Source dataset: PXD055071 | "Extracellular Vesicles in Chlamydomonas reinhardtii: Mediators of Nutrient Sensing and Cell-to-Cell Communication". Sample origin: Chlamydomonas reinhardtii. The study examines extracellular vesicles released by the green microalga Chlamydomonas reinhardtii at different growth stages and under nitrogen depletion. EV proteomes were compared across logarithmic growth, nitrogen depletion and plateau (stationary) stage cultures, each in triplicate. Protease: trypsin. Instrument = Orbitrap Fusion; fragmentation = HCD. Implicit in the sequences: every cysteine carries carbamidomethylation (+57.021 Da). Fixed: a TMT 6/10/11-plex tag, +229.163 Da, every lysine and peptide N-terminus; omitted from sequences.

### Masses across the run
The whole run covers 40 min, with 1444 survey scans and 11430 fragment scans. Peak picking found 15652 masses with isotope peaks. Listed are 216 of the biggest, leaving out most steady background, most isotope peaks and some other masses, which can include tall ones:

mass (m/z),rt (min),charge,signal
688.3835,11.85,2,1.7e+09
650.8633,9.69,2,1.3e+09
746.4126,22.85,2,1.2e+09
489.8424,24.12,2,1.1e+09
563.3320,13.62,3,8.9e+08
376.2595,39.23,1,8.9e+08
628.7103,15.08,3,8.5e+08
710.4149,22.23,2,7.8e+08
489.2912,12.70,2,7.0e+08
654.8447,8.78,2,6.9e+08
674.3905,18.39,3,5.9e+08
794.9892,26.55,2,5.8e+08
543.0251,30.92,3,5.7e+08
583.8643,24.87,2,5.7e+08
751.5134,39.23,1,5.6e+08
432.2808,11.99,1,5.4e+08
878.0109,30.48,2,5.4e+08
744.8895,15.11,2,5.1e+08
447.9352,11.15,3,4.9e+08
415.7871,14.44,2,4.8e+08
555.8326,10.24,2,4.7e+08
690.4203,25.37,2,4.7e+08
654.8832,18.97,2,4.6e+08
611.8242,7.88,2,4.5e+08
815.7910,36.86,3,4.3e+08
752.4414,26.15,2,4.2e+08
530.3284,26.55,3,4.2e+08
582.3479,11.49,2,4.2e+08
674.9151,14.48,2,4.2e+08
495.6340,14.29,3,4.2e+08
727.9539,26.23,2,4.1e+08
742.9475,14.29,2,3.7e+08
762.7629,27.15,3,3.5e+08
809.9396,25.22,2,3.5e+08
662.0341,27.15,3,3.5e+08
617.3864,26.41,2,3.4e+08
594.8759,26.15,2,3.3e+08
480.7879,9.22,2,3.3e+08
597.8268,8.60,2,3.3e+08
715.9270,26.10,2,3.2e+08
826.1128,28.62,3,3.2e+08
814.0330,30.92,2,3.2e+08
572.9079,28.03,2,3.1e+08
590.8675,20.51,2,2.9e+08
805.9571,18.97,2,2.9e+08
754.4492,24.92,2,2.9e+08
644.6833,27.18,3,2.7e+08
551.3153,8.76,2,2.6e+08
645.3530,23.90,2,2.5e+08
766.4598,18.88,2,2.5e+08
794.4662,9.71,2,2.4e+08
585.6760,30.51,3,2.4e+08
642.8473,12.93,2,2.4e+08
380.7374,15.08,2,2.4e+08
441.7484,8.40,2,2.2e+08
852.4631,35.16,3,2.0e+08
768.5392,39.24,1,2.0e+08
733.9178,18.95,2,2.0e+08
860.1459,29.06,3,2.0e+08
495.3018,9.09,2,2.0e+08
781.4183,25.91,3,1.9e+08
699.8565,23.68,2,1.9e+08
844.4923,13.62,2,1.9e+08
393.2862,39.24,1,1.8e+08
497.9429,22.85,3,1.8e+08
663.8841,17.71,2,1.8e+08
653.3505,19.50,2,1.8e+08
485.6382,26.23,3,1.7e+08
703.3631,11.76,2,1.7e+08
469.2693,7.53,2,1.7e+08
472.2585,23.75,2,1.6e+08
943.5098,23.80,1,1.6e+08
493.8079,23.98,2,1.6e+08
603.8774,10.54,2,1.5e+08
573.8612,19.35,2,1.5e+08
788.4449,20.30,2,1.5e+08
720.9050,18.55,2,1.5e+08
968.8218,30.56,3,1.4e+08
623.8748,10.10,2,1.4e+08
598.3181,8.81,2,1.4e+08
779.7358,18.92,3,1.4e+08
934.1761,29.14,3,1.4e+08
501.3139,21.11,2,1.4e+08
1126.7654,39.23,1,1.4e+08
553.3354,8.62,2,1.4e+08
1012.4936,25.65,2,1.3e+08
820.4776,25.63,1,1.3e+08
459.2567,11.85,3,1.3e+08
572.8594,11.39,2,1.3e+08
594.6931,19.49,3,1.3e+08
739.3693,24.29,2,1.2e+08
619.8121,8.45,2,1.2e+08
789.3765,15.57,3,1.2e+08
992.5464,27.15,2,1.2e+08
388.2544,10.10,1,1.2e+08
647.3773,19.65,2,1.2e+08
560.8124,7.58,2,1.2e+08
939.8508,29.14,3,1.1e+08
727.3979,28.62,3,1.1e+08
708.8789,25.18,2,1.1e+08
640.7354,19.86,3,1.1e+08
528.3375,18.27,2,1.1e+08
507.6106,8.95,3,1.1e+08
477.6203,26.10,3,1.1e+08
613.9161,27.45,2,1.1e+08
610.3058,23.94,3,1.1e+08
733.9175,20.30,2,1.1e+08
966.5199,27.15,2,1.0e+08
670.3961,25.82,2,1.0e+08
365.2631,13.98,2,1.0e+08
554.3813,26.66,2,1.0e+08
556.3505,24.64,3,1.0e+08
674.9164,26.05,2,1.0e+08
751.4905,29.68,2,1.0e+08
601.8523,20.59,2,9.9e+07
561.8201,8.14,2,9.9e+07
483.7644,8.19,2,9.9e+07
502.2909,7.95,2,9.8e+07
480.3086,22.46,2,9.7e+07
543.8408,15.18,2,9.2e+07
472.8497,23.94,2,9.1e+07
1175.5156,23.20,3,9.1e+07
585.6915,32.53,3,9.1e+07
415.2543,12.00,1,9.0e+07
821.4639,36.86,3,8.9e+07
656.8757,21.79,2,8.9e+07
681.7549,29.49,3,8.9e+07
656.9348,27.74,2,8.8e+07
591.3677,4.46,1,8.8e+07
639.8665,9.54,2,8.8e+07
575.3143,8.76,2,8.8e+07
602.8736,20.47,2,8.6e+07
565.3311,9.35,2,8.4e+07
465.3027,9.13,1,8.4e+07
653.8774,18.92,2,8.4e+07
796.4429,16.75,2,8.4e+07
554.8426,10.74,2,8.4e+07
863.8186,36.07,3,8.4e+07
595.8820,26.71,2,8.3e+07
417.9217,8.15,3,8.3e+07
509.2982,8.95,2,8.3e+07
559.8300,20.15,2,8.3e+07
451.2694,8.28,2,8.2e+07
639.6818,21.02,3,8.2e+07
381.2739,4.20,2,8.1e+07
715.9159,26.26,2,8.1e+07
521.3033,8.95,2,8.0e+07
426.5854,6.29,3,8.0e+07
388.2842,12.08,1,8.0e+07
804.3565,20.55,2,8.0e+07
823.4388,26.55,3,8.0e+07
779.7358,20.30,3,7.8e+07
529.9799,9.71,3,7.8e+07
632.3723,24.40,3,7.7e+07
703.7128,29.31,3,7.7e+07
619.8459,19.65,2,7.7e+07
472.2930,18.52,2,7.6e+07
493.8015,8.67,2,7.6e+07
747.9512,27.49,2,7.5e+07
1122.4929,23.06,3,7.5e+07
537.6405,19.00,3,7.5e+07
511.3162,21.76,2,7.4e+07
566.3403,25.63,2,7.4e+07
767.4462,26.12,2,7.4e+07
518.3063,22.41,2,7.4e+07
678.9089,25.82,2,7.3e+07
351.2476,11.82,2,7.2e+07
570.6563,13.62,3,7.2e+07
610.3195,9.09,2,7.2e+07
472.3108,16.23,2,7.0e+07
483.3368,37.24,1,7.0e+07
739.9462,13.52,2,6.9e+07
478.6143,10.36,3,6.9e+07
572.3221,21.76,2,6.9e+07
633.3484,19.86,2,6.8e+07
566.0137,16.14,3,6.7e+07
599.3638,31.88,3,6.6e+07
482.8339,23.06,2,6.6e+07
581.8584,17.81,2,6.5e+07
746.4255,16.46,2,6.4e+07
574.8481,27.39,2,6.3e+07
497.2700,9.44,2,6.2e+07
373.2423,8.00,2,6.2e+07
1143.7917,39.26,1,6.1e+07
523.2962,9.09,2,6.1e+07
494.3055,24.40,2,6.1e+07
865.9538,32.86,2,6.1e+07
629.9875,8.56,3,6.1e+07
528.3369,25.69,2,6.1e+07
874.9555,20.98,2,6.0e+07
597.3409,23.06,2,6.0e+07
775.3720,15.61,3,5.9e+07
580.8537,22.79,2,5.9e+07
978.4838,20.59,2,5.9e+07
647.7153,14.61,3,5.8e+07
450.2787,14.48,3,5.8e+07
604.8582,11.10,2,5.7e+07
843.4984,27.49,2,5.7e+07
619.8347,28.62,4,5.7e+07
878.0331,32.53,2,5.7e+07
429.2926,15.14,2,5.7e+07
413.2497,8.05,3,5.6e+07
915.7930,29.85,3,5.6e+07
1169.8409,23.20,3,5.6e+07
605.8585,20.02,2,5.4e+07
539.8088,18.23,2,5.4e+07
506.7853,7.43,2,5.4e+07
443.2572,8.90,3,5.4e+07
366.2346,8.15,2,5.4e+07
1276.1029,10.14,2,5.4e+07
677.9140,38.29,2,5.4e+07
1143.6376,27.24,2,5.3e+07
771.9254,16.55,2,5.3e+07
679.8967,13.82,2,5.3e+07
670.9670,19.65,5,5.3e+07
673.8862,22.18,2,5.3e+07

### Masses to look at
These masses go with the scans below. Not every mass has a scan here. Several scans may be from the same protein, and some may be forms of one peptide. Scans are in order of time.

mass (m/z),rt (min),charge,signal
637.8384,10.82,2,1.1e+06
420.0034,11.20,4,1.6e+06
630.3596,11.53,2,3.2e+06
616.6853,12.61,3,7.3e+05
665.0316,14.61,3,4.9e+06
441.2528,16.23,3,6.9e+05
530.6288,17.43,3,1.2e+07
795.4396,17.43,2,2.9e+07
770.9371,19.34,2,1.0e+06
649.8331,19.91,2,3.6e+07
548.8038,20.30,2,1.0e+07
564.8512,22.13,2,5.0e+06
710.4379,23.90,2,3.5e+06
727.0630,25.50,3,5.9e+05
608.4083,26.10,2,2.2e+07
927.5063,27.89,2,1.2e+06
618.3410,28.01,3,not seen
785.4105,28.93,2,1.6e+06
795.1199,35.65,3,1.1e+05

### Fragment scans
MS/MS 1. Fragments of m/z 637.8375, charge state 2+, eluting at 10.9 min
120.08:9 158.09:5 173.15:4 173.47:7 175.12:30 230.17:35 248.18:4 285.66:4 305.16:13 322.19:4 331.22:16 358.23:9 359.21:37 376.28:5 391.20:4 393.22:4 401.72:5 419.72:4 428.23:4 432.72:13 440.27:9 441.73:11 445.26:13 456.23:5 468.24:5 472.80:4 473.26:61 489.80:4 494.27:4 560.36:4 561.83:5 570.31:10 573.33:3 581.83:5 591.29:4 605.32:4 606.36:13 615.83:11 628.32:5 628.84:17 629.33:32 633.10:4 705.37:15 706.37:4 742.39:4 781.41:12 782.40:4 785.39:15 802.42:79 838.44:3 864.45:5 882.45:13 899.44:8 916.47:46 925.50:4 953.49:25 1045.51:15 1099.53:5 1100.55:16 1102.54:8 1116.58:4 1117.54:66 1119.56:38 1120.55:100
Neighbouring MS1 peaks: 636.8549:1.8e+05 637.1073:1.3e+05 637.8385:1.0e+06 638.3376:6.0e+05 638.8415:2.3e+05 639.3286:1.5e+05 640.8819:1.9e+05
Assigned peaks: 120.08 F immonium, 158.09 y1-NH3, 175.12 y1, 230.17 whole tag, 305.16 y2-NH3, 322.19 y2, 331.22 a1, 359.21 b1, 393.22 y3, 401.72 y7++, 445.26 a2, 456.23 b2-NH3, 473.26 b2, 494.27 y4, 570.31 b3, 591.29 y5-NH3, 628.84 prec-H2O++, 629.33 prec-NH3++, 705.37 y6, 781.41 b5, 785.39 y7-NH3, 802.42 y7, 864.45 b6-H2O, 882.45 b6, 899.44 y8-NH3, 916.47 y8, 925.50 a7, 953.49 b7, 1100.55 b8
Likeliest peptide: ENPPNTAFR (secure)
Source protein: Parkin-co-regulated gene product (PACRG, B1B601)

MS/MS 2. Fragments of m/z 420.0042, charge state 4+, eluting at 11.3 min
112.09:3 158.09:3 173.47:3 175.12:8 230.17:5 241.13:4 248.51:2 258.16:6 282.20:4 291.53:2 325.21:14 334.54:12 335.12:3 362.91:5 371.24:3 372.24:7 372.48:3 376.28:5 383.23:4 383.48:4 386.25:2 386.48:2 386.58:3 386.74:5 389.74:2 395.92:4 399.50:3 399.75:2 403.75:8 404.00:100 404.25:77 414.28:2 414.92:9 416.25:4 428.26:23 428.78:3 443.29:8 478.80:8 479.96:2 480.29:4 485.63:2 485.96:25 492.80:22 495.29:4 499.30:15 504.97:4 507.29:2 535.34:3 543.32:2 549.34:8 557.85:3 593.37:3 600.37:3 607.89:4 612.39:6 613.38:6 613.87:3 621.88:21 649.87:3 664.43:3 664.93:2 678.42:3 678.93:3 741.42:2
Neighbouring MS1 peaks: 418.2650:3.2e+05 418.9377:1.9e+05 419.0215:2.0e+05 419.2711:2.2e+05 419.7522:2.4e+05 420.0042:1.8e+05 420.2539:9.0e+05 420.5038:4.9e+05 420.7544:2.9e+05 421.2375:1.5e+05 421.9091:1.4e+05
Assigned peaks: 112.09 R-NH3 immonium, 158.09 y1-NH3, 175.12 y1, 230.17 whole tag, 248.51 b2+++, 258.16 y2-CH4SO, 291.53 b3+++, 334.54 b4+++, 371.24 y3-CH4SO, 372.24 b5+++, 395.92 b6+++, 404.00 prec-CH4SO++++, 404.25 prec-CH4SO++++ isotope, 414.92 b7+++, 428.26 y4-CH4SO, 492.80 b4-NH3++, 499.30 y5-CH4SO, 549.34 b5-NH3++, 557.85 b5++, 593.37 b6++, 612.39 y6-CH4SO, 621.88 b7++, 678.42 b8++, 678.93 b8++ isotope, 741.42 y7-CH4SO
Likeliest peptide: KREELAGLM[Oxidation]R (probable)
Source protein: 60S ribosomal protein L36 (CHLRE_12g484050v5, A8JHU2)

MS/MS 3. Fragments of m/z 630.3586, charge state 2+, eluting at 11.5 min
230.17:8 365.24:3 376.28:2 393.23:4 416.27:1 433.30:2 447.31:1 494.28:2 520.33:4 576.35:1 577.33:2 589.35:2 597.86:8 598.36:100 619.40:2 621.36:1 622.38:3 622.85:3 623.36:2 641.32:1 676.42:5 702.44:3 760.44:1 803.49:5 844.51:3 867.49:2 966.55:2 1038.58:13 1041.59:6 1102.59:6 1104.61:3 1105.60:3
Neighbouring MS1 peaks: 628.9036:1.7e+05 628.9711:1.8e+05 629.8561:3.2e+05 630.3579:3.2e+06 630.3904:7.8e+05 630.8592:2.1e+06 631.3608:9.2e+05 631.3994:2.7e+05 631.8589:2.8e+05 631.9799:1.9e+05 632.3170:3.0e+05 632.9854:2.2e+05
Assigned peaks: 230.17 whole tag, 365.24 a1, 376.28 y1, 393.23 b1, 416.27 y2-NH3, 433.30 y2, 494.28 b2, 520.33 y3, 598.36 prec-CH4SO++, 619.40 y4, 621.36 prec-H2O++, 641.32 b3, 702.44 y5-CH4SO, 803.49 y6-CH4SO
Likeliest peptide: YTM[Oxidation]VSGK (probable)
Source protein: 3-oxoacyl-[acyl-carrier-protein] synthase (CHLRE_11g467723v5, A0A2K3D7U3)

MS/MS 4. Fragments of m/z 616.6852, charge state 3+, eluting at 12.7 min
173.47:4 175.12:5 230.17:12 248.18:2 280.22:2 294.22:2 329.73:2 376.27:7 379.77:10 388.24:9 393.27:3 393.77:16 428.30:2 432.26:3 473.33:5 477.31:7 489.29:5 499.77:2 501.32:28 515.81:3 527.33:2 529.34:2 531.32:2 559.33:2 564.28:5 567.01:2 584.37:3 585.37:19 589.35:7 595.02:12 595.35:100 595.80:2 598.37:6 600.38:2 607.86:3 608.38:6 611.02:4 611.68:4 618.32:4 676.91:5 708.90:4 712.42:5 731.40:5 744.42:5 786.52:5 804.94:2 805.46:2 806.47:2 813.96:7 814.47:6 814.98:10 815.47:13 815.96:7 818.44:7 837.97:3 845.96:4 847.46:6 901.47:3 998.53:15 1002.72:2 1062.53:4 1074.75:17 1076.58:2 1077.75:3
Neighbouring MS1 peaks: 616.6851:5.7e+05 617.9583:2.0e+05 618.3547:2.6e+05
Assigned peaks: 175.12 y1, 230.17 whole tag, 294.22 b1++, 329.73 b2++, 393.77 b3++, 432.26 y4, 515.81 b5++, 559.33 b6++, 595.35 prec-CH4SO+++, 595.80 y11++, 611.02 prec-NH3+++, 618.32 y6, 708.90 b9++, 731.40 y7, 744.42 b10++, 786.52 b3, 818.44 y8, 901.47 y9-CH4SO, 998.53 y10-CH4SO, 1062.53 y10
Likeliest peptide: KAQPM[Oxidation]SLGEAVSR (secure)
Source protein: Glycine--tRNA ligase (CHLRE_05g233800v5, A0A2K3DRT1)

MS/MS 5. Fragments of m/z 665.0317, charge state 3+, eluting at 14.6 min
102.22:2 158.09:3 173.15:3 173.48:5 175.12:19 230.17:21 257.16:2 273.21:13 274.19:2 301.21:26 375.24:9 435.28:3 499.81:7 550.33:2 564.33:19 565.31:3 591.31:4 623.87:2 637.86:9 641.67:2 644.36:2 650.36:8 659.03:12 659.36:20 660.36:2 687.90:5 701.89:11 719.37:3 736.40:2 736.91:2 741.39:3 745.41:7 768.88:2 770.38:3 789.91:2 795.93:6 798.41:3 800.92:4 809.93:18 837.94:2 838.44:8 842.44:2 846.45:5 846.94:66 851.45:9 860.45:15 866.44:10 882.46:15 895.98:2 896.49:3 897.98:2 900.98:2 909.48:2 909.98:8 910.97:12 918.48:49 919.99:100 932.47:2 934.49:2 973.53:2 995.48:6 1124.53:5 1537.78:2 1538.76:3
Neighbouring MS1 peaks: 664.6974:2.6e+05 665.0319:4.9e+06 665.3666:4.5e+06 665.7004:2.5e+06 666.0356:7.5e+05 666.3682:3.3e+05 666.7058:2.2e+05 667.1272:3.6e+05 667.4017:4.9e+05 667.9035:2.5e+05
Assigned peaks: 158.09 y1-NH3, 175.12 y1, 230.17 whole tag, 257.16 y2-NH3, 273.21 a1, 274.19 y2, 301.21 b1, 375.24 y3, 435.28 b4++, 499.81 b5++, 564.33 b6++, 591.31 y5, 637.86 b7++, 659.03 prec-H2O+++, 659.36 prec-NH3+++, 701.89 b8++, 719.37 y6, 736.40 b9-H2O++, 736.91 b9-H2O++ isotope, 741.39 y10++, 745.41 b9++, 789.91 y11-NH3++, 798.41 y11++, 800.92 b10-H2O++, 809.93 b10++, 837.94 y12-H2O++, 846.94 y12++, 851.45 b11-H2O++, 860.45 b11++, 866.44 y7, 900.98 b12-H2O++, 909.98 b12++, 995.48 y8, 1124.53 y9
Likeliest peptide: APNKEEFQSETVR (secure)
Source protein: Asparagine synthetase [glutamine-hydrolyzing] (CHLRE_01g004300v5, A8JG07)

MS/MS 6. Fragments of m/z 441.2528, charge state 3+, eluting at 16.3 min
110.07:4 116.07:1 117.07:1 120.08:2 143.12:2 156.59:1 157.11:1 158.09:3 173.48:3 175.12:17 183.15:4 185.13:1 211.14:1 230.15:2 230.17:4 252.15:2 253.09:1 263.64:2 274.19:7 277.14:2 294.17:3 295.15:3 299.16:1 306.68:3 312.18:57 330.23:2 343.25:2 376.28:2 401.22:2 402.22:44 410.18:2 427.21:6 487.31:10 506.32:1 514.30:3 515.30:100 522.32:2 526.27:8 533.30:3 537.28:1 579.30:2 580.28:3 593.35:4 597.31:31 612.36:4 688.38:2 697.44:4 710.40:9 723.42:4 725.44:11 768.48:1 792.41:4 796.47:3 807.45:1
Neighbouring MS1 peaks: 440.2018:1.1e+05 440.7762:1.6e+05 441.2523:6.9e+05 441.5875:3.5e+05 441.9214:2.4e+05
Assigned peaks: 110.07 H immonium, 156.59 y2++, 157.11 y1-H2O, 158.09 y1-NH3, 175.12 y1, 183.15 internal LP-CO, 185.13 internal IA, 211.14 internal LP, 230.17 whole tag, 253.09 internal DH, 263.64 y4++, 294.17 y2-H2O, 295.15 y2-NH3, 299.16 y5++, 312.18 y2, 402.22 b2, 410.18 y3-NH3, 427.21 y3, 487.31 a3, 515.30 b3, 526.27 y4, 579.30 y5-H2O, 580.28 y5-NH3, 597.31 y5, 612.36 b4, 697.44 a5, 710.40 y6, 725.44 b5, 796.47 b6, 807.45 y7
Likeliest peptide: GDLPIAVDHR (secure)
Source protein: Parkin-co-regulated gene product (PACRG, B1B601)

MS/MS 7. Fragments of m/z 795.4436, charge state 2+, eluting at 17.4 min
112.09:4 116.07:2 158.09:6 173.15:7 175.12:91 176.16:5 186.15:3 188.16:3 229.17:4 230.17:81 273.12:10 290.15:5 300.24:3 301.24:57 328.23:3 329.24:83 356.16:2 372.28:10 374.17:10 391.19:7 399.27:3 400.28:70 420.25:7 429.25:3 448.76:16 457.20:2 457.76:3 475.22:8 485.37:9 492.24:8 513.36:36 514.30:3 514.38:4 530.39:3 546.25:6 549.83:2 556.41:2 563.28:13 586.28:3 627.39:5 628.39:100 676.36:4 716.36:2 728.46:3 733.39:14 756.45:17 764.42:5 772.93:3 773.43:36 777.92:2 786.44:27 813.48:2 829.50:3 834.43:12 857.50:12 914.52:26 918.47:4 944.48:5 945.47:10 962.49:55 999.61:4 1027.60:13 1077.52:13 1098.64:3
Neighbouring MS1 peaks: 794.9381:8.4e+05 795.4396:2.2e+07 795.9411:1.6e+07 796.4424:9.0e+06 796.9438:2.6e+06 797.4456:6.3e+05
Assigned peaks: 112.09 R-NH3 immonium, 158.09 y1-NH3, 175.12 y1, 230.17 whole tag, 273.12 y2-NH3, 290.15 y2, 301.24 a1, 329.24 b1, 372.28 a2, 374.17 y3-NH3, 391.19 y3, 400.28 b2, 475.22 y4-NH3, 485.37 a3, 492.24 y4, 513.36 b3, 546.25 y5-NH3, 563.28 y5, 628.39 b4, 676.36 y6, 716.36 y7-NH3, 728.46 a5, 733.39 y7, 756.45 b5, 786.44 prec-H2O++, 829.50 a6, 834.43 y8, 857.50 b6, 914.52 b7, 944.48 y9-H2O, 945.47 y9-NH3, 962.49 y9, 999.61 a8, 1027.60 b8, 1077.52 y10, 1098.64 b9
Likeliest peptide: VAIDQTGIATTDR (probable)
Source protein: Peptidase M11 gametolysin domain-containing protein (CHLRE_03g144564v5, A8J363)

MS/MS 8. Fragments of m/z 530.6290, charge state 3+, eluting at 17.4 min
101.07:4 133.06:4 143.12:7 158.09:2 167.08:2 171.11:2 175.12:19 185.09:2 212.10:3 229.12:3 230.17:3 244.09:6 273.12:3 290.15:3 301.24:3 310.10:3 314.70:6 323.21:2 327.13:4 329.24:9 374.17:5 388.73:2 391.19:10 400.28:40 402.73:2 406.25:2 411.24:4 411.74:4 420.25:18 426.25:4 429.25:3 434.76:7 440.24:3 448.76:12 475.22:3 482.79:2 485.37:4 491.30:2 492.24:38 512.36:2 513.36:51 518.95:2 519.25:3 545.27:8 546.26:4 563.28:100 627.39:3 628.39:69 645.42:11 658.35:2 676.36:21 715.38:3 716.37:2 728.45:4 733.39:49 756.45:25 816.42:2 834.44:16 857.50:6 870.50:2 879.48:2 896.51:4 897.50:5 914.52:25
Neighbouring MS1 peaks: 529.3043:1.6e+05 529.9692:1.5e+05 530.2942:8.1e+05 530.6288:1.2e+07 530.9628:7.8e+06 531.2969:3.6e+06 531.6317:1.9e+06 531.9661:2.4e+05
Same neutral mass as scan 7, in a different charge state and at about the same time. The peaks in common include scan 7's y1, y2, y3, y4, y5, y6, y7 and y8.
Assigned peaks: 101.07 Q immonium, 143.12 internal GI-CO, 158.09 y1-NH3, 171.11 internal GI, 175.12 y1, 229.12 internal ID, 230.17 whole tag, 244.09 internal DQ, 273.12 y2-NH3, 290.15 y2, 301.24 a1, 329.24 b1, 374.17 y3-NH3, 391.19 y3, 400.28 b2, 475.22 y4-NH3, 485.37 a3, 492.24 y4, 513.36 b3, 545.27 y5-H2O, 563.28 y5, 628.39 b4, 658.35 y6-H2O, 676.36 y6, 715.38 y7-H2O, 728.45 a5, 733.39 y7, 756.45 b5, 816.42 y8-H2O, 834.44 y8, 857.50 b6, 896.51 b7-H2O, 897.50 b7-NH3, 914.52 b7
Likeliest peptide: VAIDQTGIATTDR (secure)
Source protein: Peptidase M11 gametolysin domain-containing protein (CHLRE_03g144564v5, A8J363)

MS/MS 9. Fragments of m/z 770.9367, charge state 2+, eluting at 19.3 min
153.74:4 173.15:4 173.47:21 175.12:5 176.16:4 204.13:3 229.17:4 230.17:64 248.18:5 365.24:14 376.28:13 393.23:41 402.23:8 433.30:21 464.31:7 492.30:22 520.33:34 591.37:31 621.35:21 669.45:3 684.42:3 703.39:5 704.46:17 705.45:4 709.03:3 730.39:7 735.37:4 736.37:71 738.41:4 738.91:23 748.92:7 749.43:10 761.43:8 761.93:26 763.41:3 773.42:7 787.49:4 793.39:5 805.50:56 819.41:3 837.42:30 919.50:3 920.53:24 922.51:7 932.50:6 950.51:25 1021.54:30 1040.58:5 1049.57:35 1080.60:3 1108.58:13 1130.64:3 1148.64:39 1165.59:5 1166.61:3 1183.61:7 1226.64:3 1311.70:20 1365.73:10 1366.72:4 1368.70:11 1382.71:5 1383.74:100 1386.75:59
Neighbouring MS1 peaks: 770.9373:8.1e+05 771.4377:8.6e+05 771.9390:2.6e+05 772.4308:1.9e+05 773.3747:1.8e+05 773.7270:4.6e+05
Assigned peaks: 230.17 whole tag, 365.24 a1, 376.28 y1, 393.23 b1, 433.30 y2, 464.31 a2, 492.30 b2, 520.33 y3, 591.37 y4, 621.35 b3, 736.37 b4, 761.93 prec-H2O++, 787.49 y6-H2O, 805.50 y6, 819.41 b5-H2O, 837.42 b5, 920.53 y7, 922.51 a6, 932.50 b6-H2O, 950.51 b6, 1021.54 b7, 1049.57 y8, 1148.64 y9, 1165.59 b9
Likeliest peptide: YVEDTLASGK (secure)
Source protein: Citrate synthase (CHLRE_12g514750v5, A8JHC9)

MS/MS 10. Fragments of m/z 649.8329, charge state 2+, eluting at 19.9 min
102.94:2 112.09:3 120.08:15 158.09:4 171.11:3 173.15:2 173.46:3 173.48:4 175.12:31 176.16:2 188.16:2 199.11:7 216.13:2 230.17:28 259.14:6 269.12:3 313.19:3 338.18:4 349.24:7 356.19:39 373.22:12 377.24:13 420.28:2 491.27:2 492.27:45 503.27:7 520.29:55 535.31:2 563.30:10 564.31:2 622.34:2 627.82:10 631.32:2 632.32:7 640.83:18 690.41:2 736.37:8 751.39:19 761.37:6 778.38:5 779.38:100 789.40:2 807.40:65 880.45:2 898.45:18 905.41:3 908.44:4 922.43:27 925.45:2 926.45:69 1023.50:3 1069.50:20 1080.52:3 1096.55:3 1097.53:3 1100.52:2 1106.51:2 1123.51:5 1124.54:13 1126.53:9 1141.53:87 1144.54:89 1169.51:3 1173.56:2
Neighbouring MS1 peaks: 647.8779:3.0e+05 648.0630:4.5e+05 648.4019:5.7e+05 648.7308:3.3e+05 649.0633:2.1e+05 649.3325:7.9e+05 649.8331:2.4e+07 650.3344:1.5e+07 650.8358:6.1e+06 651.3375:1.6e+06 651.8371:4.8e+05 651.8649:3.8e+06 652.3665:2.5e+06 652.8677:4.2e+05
Assigned peaks: 112.09 R-NH3 immonium, 120.08 F immonium, 158.09 y1-NH3, 171.11 internal PT-CO, 175.12 y1, 199.11 internal PT, 230.17 whole tag, 259.14 y2-NH3, 349.24 a1, 356.19 y3-NH3, 373.22 y3, 377.24 b1, 492.27 b2, 503.27 y4-NH3, 520.29 y4, 535.31 a3, 563.30 b3, 631.32 y5-H2O, 632.32 b4-H2O, 640.83 prec-H2O++, 736.37 y6, 751.39 a5, 761.37 b5-H2O, 779.38 b5, 789.40 y7-H2O, 807.40 y7, 898.45 a6, 905.41 y8-NH3, 908.44 b6-H2O, 922.43 y8, 926.45 b6, 1023.50 b7, 1096.55 a8, 1124.54 b8
Likeliest peptide: FDASEFPTR (secure)
Source protein: 3-oxoacyl-[acyl-carrier-protein] synthase (CHLRE_11g467723v5, A0A2K3D7U3)

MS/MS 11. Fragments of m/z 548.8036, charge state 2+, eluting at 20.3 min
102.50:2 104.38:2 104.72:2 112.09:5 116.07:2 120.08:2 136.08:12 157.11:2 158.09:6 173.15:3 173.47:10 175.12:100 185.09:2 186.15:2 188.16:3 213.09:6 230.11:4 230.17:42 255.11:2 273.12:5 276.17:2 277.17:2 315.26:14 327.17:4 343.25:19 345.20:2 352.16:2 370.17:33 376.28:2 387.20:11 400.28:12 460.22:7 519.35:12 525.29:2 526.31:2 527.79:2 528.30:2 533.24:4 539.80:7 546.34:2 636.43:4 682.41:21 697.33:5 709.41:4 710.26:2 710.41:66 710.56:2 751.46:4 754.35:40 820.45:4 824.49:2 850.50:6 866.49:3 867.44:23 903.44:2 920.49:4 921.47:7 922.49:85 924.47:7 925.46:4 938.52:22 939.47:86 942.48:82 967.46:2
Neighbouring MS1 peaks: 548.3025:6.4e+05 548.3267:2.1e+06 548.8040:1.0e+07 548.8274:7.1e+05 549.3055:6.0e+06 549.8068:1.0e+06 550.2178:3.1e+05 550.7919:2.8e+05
Assigned peaks: 112.09 R-NH3 immonium, 120.08 F immonium, 136.08 Y immonium, 157.11 y1-H2O, 158.09 y1-NH3, 175.12 y1, 185.09 internal PD-CO, 213.09 internal PD, 230.17 whole tag, 273.12 y2-NH3, 315.26 a1, 343.25 b1, 370.17 y3-NH3, 387.20 y3, 400.28 b2, 519.35 a3, 533.24 y4-NH3, 539.80 prec-H2O++, 682.41 a4, 697.33 y5, 710.41 b4, 754.35 y6, 922.49 b6
Likeliest peptide: LGFYPDR (uncertain)
Source protein: Peptidase M11 gametolysin domain-containing protein (CHLRE_03g144564v5, A8J363), if the peptide is right

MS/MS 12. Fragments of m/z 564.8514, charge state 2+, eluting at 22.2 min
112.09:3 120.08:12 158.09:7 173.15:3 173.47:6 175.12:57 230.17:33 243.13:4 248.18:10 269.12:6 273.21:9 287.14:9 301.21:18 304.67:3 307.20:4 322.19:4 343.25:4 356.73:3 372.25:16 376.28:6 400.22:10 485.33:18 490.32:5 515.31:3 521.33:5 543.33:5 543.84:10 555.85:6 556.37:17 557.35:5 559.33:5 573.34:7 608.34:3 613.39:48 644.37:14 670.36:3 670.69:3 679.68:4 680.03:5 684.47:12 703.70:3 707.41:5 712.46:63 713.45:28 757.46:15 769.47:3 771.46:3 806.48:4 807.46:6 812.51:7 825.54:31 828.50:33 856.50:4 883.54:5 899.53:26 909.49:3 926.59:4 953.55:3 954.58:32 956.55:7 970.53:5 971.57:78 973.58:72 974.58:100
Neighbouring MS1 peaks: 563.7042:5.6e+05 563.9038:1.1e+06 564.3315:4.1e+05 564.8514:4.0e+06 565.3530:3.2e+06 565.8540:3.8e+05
Assigned peaks: 112.09 R-NH3 immonium, 158.09 y1-NH3, 175.12 y1, 230.17 whole tag, 243.13 internal LE, 273.21 a1, 287.14 y2-NH3, 301.21 b1, 372.25 b2, 400.22 y3-NH3, 485.33 b3, 555.85 prec-H2O++, 556.37 b4, 573.34 y5, 613.39 b5, 644.37 y6, 684.47 a6, 712.46 b6, 757.46 y7, 825.54 b7, 828.50 y8, 926.59 a8, 954.58 b8
Likeliest peptide: AALAGVLER (secure)
Source protein: Glycine--tRNA ligase (CHLRE_05g233800v5, A0A2K3DRT1)

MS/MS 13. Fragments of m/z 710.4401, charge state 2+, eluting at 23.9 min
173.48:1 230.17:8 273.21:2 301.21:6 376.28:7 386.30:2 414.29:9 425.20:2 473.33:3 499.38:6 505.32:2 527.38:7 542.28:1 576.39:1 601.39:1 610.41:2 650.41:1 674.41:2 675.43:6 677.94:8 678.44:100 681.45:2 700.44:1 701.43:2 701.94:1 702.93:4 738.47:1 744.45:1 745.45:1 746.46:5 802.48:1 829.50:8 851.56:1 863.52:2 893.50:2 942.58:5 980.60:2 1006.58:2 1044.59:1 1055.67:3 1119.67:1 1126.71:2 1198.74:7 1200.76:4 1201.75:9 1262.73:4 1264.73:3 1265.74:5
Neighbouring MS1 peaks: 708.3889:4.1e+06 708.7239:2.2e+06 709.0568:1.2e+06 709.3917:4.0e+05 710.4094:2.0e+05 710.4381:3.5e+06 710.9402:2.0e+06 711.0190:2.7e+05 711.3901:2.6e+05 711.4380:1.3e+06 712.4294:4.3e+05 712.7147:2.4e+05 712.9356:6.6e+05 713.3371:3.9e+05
Assigned peaks: 230.17 whole tag, 273.21 a1, 301.21 b1, 376.28 y1, 386.30 a2, 414.29 b2, 499.38 a3, 505.32 y2, 527.38 b3, 610.41 b4-CH4SO, 674.41 b4, 675.43 y4, 678.44 prec-CH4SO++, 681.45 b5-CH4SO, 701.43 prec-H2O++, 738.47 b6-CH4SO, 745.45 b5, 746.46 y5, 802.48 b6, 829.50 y6-CH4SO, 851.56 b7-CH4SO, 893.50 y6, 942.58 y7-CH4SO, 980.60 b8-CH4SO, 1006.58 y7, 1044.59 b8, 1055.67 y8-CH4SO, 1119.67 y8
Likeliest peptide: ALIM[Oxidation]AGLEK (secure)
Source protein: 3-oxoacyl-[acyl-carrier-protein] synthase (CHLRE_11g467723v5, A0A2K3D7U3)

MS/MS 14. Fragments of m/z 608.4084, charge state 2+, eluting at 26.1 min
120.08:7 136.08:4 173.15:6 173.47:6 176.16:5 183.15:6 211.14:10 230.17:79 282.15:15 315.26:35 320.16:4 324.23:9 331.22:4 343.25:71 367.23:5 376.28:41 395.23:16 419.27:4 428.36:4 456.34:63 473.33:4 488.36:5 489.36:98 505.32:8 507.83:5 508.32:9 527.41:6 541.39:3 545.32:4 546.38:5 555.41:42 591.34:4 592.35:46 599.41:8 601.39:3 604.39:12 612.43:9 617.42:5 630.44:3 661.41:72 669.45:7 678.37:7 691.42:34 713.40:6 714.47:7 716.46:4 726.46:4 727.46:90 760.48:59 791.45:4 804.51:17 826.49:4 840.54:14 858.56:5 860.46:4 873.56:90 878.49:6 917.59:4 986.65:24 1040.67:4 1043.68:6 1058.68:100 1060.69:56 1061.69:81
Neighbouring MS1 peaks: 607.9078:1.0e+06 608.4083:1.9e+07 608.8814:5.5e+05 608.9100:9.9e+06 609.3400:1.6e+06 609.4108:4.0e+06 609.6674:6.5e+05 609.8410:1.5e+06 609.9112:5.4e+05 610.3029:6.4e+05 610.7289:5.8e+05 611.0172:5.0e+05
Assigned peaks: 230.17 whole tag, 315.26 a1, 343.25 b1, 376.28 y1, 456.34 b2, 489.36 y2, 527.41 a3, 555.41 b3, 599.41 prec-H2O++, 604.39 y3, 612.43 b4, 661.41 y4, 727.46 b5, 760.48 y5, 840.54 b6, 873.56 y6
Likeliest peptide: ILVGDIK (secure)
Source protein: Clp ATPase C-terminal domain-containing protein (CHLRE_02g143307v5, A0A2K3E4J3)

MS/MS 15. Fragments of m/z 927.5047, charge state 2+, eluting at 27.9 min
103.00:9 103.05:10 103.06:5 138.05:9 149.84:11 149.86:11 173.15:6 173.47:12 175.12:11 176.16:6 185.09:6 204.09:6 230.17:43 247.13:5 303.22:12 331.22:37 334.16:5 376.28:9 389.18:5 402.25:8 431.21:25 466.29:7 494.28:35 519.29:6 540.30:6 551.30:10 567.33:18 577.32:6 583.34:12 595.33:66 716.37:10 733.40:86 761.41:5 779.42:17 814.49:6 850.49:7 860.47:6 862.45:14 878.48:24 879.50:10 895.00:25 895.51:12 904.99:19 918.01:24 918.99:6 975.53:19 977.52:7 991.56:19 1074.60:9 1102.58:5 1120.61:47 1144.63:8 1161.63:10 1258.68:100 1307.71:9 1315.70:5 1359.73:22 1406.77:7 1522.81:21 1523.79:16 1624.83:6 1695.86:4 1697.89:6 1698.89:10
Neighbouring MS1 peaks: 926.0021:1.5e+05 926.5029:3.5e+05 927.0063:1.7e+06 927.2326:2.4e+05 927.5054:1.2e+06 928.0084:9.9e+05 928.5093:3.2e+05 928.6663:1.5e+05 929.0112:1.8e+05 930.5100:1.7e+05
Assigned peaks: 175.12 y1, 185.09 internal PS, 230.17 whole tag, 303.22 a1, 331.22 b1, 389.18 internal PSFG, 402.25 y4, 466.29 a2, 494.28 b2, 567.33 a3, 577.32 b3-H2O, 595.33 b3, 716.37 y7-NH3, 733.40 y7, 761.41 b5-H2O, 779.42 b5, 850.49 a6, 860.47 b6-H2O, 862.45 y8, 878.48 b6, 918.01 prec-H2O++, 975.53 y9, 991.56 b7, 1074.60 y10, 1120.61 b8, 1161.63 y11, 1258.68 y12, 1359.73 y13, 1522.81 y14
Likeliest peptide: TYTPSVIEPSFGIGR via the M+1 peak (secure)
Source protein: Glycine--tRNA ligase (CHLRE_05g233800v5, A0A2K3DRT1)

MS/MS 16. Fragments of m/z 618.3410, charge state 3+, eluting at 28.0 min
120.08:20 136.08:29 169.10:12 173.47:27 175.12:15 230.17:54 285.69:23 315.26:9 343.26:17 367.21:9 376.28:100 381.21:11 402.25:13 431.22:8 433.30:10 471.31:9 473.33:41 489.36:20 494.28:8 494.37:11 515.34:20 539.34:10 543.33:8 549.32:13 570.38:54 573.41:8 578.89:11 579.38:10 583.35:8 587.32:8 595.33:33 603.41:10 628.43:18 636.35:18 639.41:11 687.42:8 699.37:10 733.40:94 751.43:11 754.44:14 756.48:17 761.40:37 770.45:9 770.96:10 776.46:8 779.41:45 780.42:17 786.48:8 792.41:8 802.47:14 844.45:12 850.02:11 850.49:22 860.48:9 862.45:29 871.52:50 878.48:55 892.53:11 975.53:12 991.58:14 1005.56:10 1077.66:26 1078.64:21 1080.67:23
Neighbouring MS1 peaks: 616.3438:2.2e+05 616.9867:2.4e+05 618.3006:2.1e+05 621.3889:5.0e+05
Assigned peaks: 120.08 F immonium, 136.08 Y immonium, 175.12 y1, 230.17 whole tag, 367.21 y7++, 402.25 y4, 494.28 b2, 549.32 y5, 595.33 b3, 636.35 y6, 733.40 y7, 751.43 a5, 761.40 b5-H2O, 779.41 b5, 844.45 y8-H2O, 850.49 a6, 860.48 b6-H2O, 862.45 y8, 878.48 b6, 975.53 y9, 991.58 b7
Likeliest peptide: TYTPSVIEPSFGIGR (secure)
Source protein: Glycine--tRNA ligase (CHLRE_05g233800v5, A0A2K3DRT1)

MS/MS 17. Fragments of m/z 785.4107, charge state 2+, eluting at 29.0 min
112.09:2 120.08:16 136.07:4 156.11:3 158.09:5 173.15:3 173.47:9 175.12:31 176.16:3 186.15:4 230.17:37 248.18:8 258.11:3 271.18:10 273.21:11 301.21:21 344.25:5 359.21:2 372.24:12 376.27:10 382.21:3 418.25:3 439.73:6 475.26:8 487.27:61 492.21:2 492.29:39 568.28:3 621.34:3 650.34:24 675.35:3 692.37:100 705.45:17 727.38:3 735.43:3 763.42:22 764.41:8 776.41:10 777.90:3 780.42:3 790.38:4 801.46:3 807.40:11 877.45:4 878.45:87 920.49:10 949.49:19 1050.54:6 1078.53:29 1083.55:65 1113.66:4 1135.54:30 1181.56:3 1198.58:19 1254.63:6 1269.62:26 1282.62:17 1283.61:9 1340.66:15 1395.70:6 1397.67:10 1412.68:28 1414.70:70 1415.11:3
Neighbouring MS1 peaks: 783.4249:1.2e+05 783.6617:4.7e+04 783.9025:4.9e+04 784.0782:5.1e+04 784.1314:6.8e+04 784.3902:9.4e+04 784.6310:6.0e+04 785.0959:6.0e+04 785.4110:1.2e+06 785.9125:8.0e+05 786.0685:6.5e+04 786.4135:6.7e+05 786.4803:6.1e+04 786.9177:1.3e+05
Assigned peaks: 112.09 R-NH3 immonium, 120.08 F immonium, 136.07 Y immonium, 158.09 y1-NH3, 175.12 y1, 230.17 whole tag, 258.11 internal AEG, 271.18 y2-NH3, 273.21 a1, 301.21 b1, 344.25 a2, 372.24 b2, 418.25 y3-NH3, 487.27 b3, 492.29 y4, 621.34 y5, 650.34 b4, 675.35 y6-NH3, 692.37 y6, 735.43 a5, 763.42 b5, 776.41 prec-H2O++, 790.38 y7-NH3, 807.40 y7, 878.45 b6, 920.49 y8, 949.49 b7, 1050.54 a8, 1078.53 b8, 1083.55 y9, 1135.54 b9, 1181.56 y10-NH3, 1198.58 y10, 1254.63 a10, 1269.62 y11, 1282.62 b10, 1395.70 b11
Likeliest peptide: AADYLDAEGFLR (secure)
Source protein: Peptidase S9 prolyl oligopeptidase catalytic domain-containing protein (CHLRE_16g692650v5, A0A2K3CSJ3)

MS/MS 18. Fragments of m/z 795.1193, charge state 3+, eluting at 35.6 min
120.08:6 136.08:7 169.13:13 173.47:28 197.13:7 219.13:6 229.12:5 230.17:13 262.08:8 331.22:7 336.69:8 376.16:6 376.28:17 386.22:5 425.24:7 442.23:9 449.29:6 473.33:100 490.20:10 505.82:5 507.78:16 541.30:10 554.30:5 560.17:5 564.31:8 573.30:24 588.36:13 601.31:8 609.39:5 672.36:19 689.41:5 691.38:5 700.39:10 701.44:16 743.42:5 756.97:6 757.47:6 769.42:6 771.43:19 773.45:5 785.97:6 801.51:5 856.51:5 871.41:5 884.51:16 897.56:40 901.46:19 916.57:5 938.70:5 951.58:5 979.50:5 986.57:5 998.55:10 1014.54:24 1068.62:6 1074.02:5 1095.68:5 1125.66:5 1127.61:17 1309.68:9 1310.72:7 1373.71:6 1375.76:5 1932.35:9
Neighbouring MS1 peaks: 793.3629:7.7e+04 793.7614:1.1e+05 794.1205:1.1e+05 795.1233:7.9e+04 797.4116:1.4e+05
Assigned peaks: 169.13 internal PV-CO, 197.13 internal PV, 229.12 internal LD, 230.17 whole tag, 262.08 internal NM[Oxidation], 331.22 b1, 376.16 internal M[Oxidation]LD, 376.28 y1, 425.24 internal DLPV, 449.29 y6++, 473.33 y2, 490.20 internal NM[Oxidation]LD, 505.82 y7++, 554.30 internal PPM[Oxidation]VL, 588.36 y3, 672.36 b4, 701.44 y4, 771.43 b5, 856.51 a6, 884.51 b6, 897.56 y6, 998.55 b7, 1125.66 y8, 1373.71 b10
Likeliest peptide: TPPM[Oxidation]VLNM[Oxidation]LDLPVLDPK (secure)
Source protein: Peptidase M11 gametolysin domain-containing protein (CHLRE_03g144564v5, A8J363)

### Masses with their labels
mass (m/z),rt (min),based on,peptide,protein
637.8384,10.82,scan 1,ENPPNTAFR,PACRG
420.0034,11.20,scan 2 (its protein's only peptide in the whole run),KREELAGLM[Oxidation]R,60S ribosomal protein L36 (A8JHU2) (rests on one peptide)
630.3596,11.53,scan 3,YTM[Oxidation]VSGK,3-oxoacyl-[acyl-carrier-protein] synthase (A0A2K3D7U3)
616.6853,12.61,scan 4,KAQPM[Oxidation]SLGEAVSR,Glycine--tRNA ligase (A0A2K3DRT1)
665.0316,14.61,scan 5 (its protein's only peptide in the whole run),APNKEEFQSETVR,Asparagine synthetase [glutamine-hydrolyzing] (A8JG07) (rests on one peptide)
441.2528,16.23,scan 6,GDLPIAVDHR,PACRG
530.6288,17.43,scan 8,VAIDQTGIATTDR,Peptidase M11 gametolysin domain-containing protein (A8J363)
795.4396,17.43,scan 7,VAIDQTGIATTDR,Peptidase M11 gametolysin domain-containing protein (A8J363)
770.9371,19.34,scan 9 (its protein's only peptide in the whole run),YVEDTLASGK,Citrate synthase (A8JHC9) (rests on one peptide)
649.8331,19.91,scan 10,FDASEFPTR,3-oxoacyl-[acyl-carrier-protein] synthase (A0A2K3D7U3)
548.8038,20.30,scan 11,LGFYPDR (uncertain),"Peptidase M11 gametolysin domain-containing protein (A8J363), if the peptide is right"
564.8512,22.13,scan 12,AALAGVLER,Glycine--tRNA ligase (A0A2K3DRT1)
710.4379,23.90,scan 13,ALIM[Oxidation]AGLEK,3-oxoacyl-[acyl-carrier-protein] synthase (A0A2K3D7U3)
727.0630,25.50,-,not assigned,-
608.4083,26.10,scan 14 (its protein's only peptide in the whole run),ILVGDIK,Clp ATPase C-terminal domain-containing protein (A0A2K3E4J3) (rests on one peptide)
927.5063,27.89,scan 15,TYTPSVIEPSFGIGR via the M+1 peak,Glycine--tRNA ligase (A0A2K3DRT1)
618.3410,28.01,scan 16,TYTPSVIEPSFGIGR,Glycine--tRNA ligase (A0A2K3DRT1)
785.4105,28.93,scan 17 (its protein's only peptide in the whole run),AADYLDAEGFLR,Peptidase S9 prolyl oligopeptidase catalytic domain-containing protein (A0A2K3CSJ3) (rests on one peptide)
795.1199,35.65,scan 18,TPPM[Oxidation]VLNM[Oxidation]LDLPVLDPK,Peptidase M11 gametolysin domain-containing protein (A8J363)

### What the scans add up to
- Scans 1 and 6: 2 peptides of Parkin-co-regulated gene product (PACRG, B1B601). These scans cover residues 114-122 and 128-137 of its 307 residues.
- Scans 3, 10 and 13: 3 peptides of 3-oxoacyl-[acyl-carrier-protein] synthase (CHLRE_11g467723v5, A0A2K3D7U3). These scans cover residues 74-82, 110-116 and 118-126 of its 454 residues.
- Scans 4, 12, 15 and 16: 3 peptides of Glycine--tRNA ligase (CHLRE_05g233800v5, A0A2K3DRT1). These scans cover residues 78-86, 345-357 and 529-543 of its 692 residues.
- Scans 7, 8 and 18: 2 peptides of Peptidase M11 gametolysin domain-containing protein (CHLRE_03g144564v5, A8J363). These scans cover residues 525-537 and 587-603 of its 756 residues. Scan 11 may belong here too.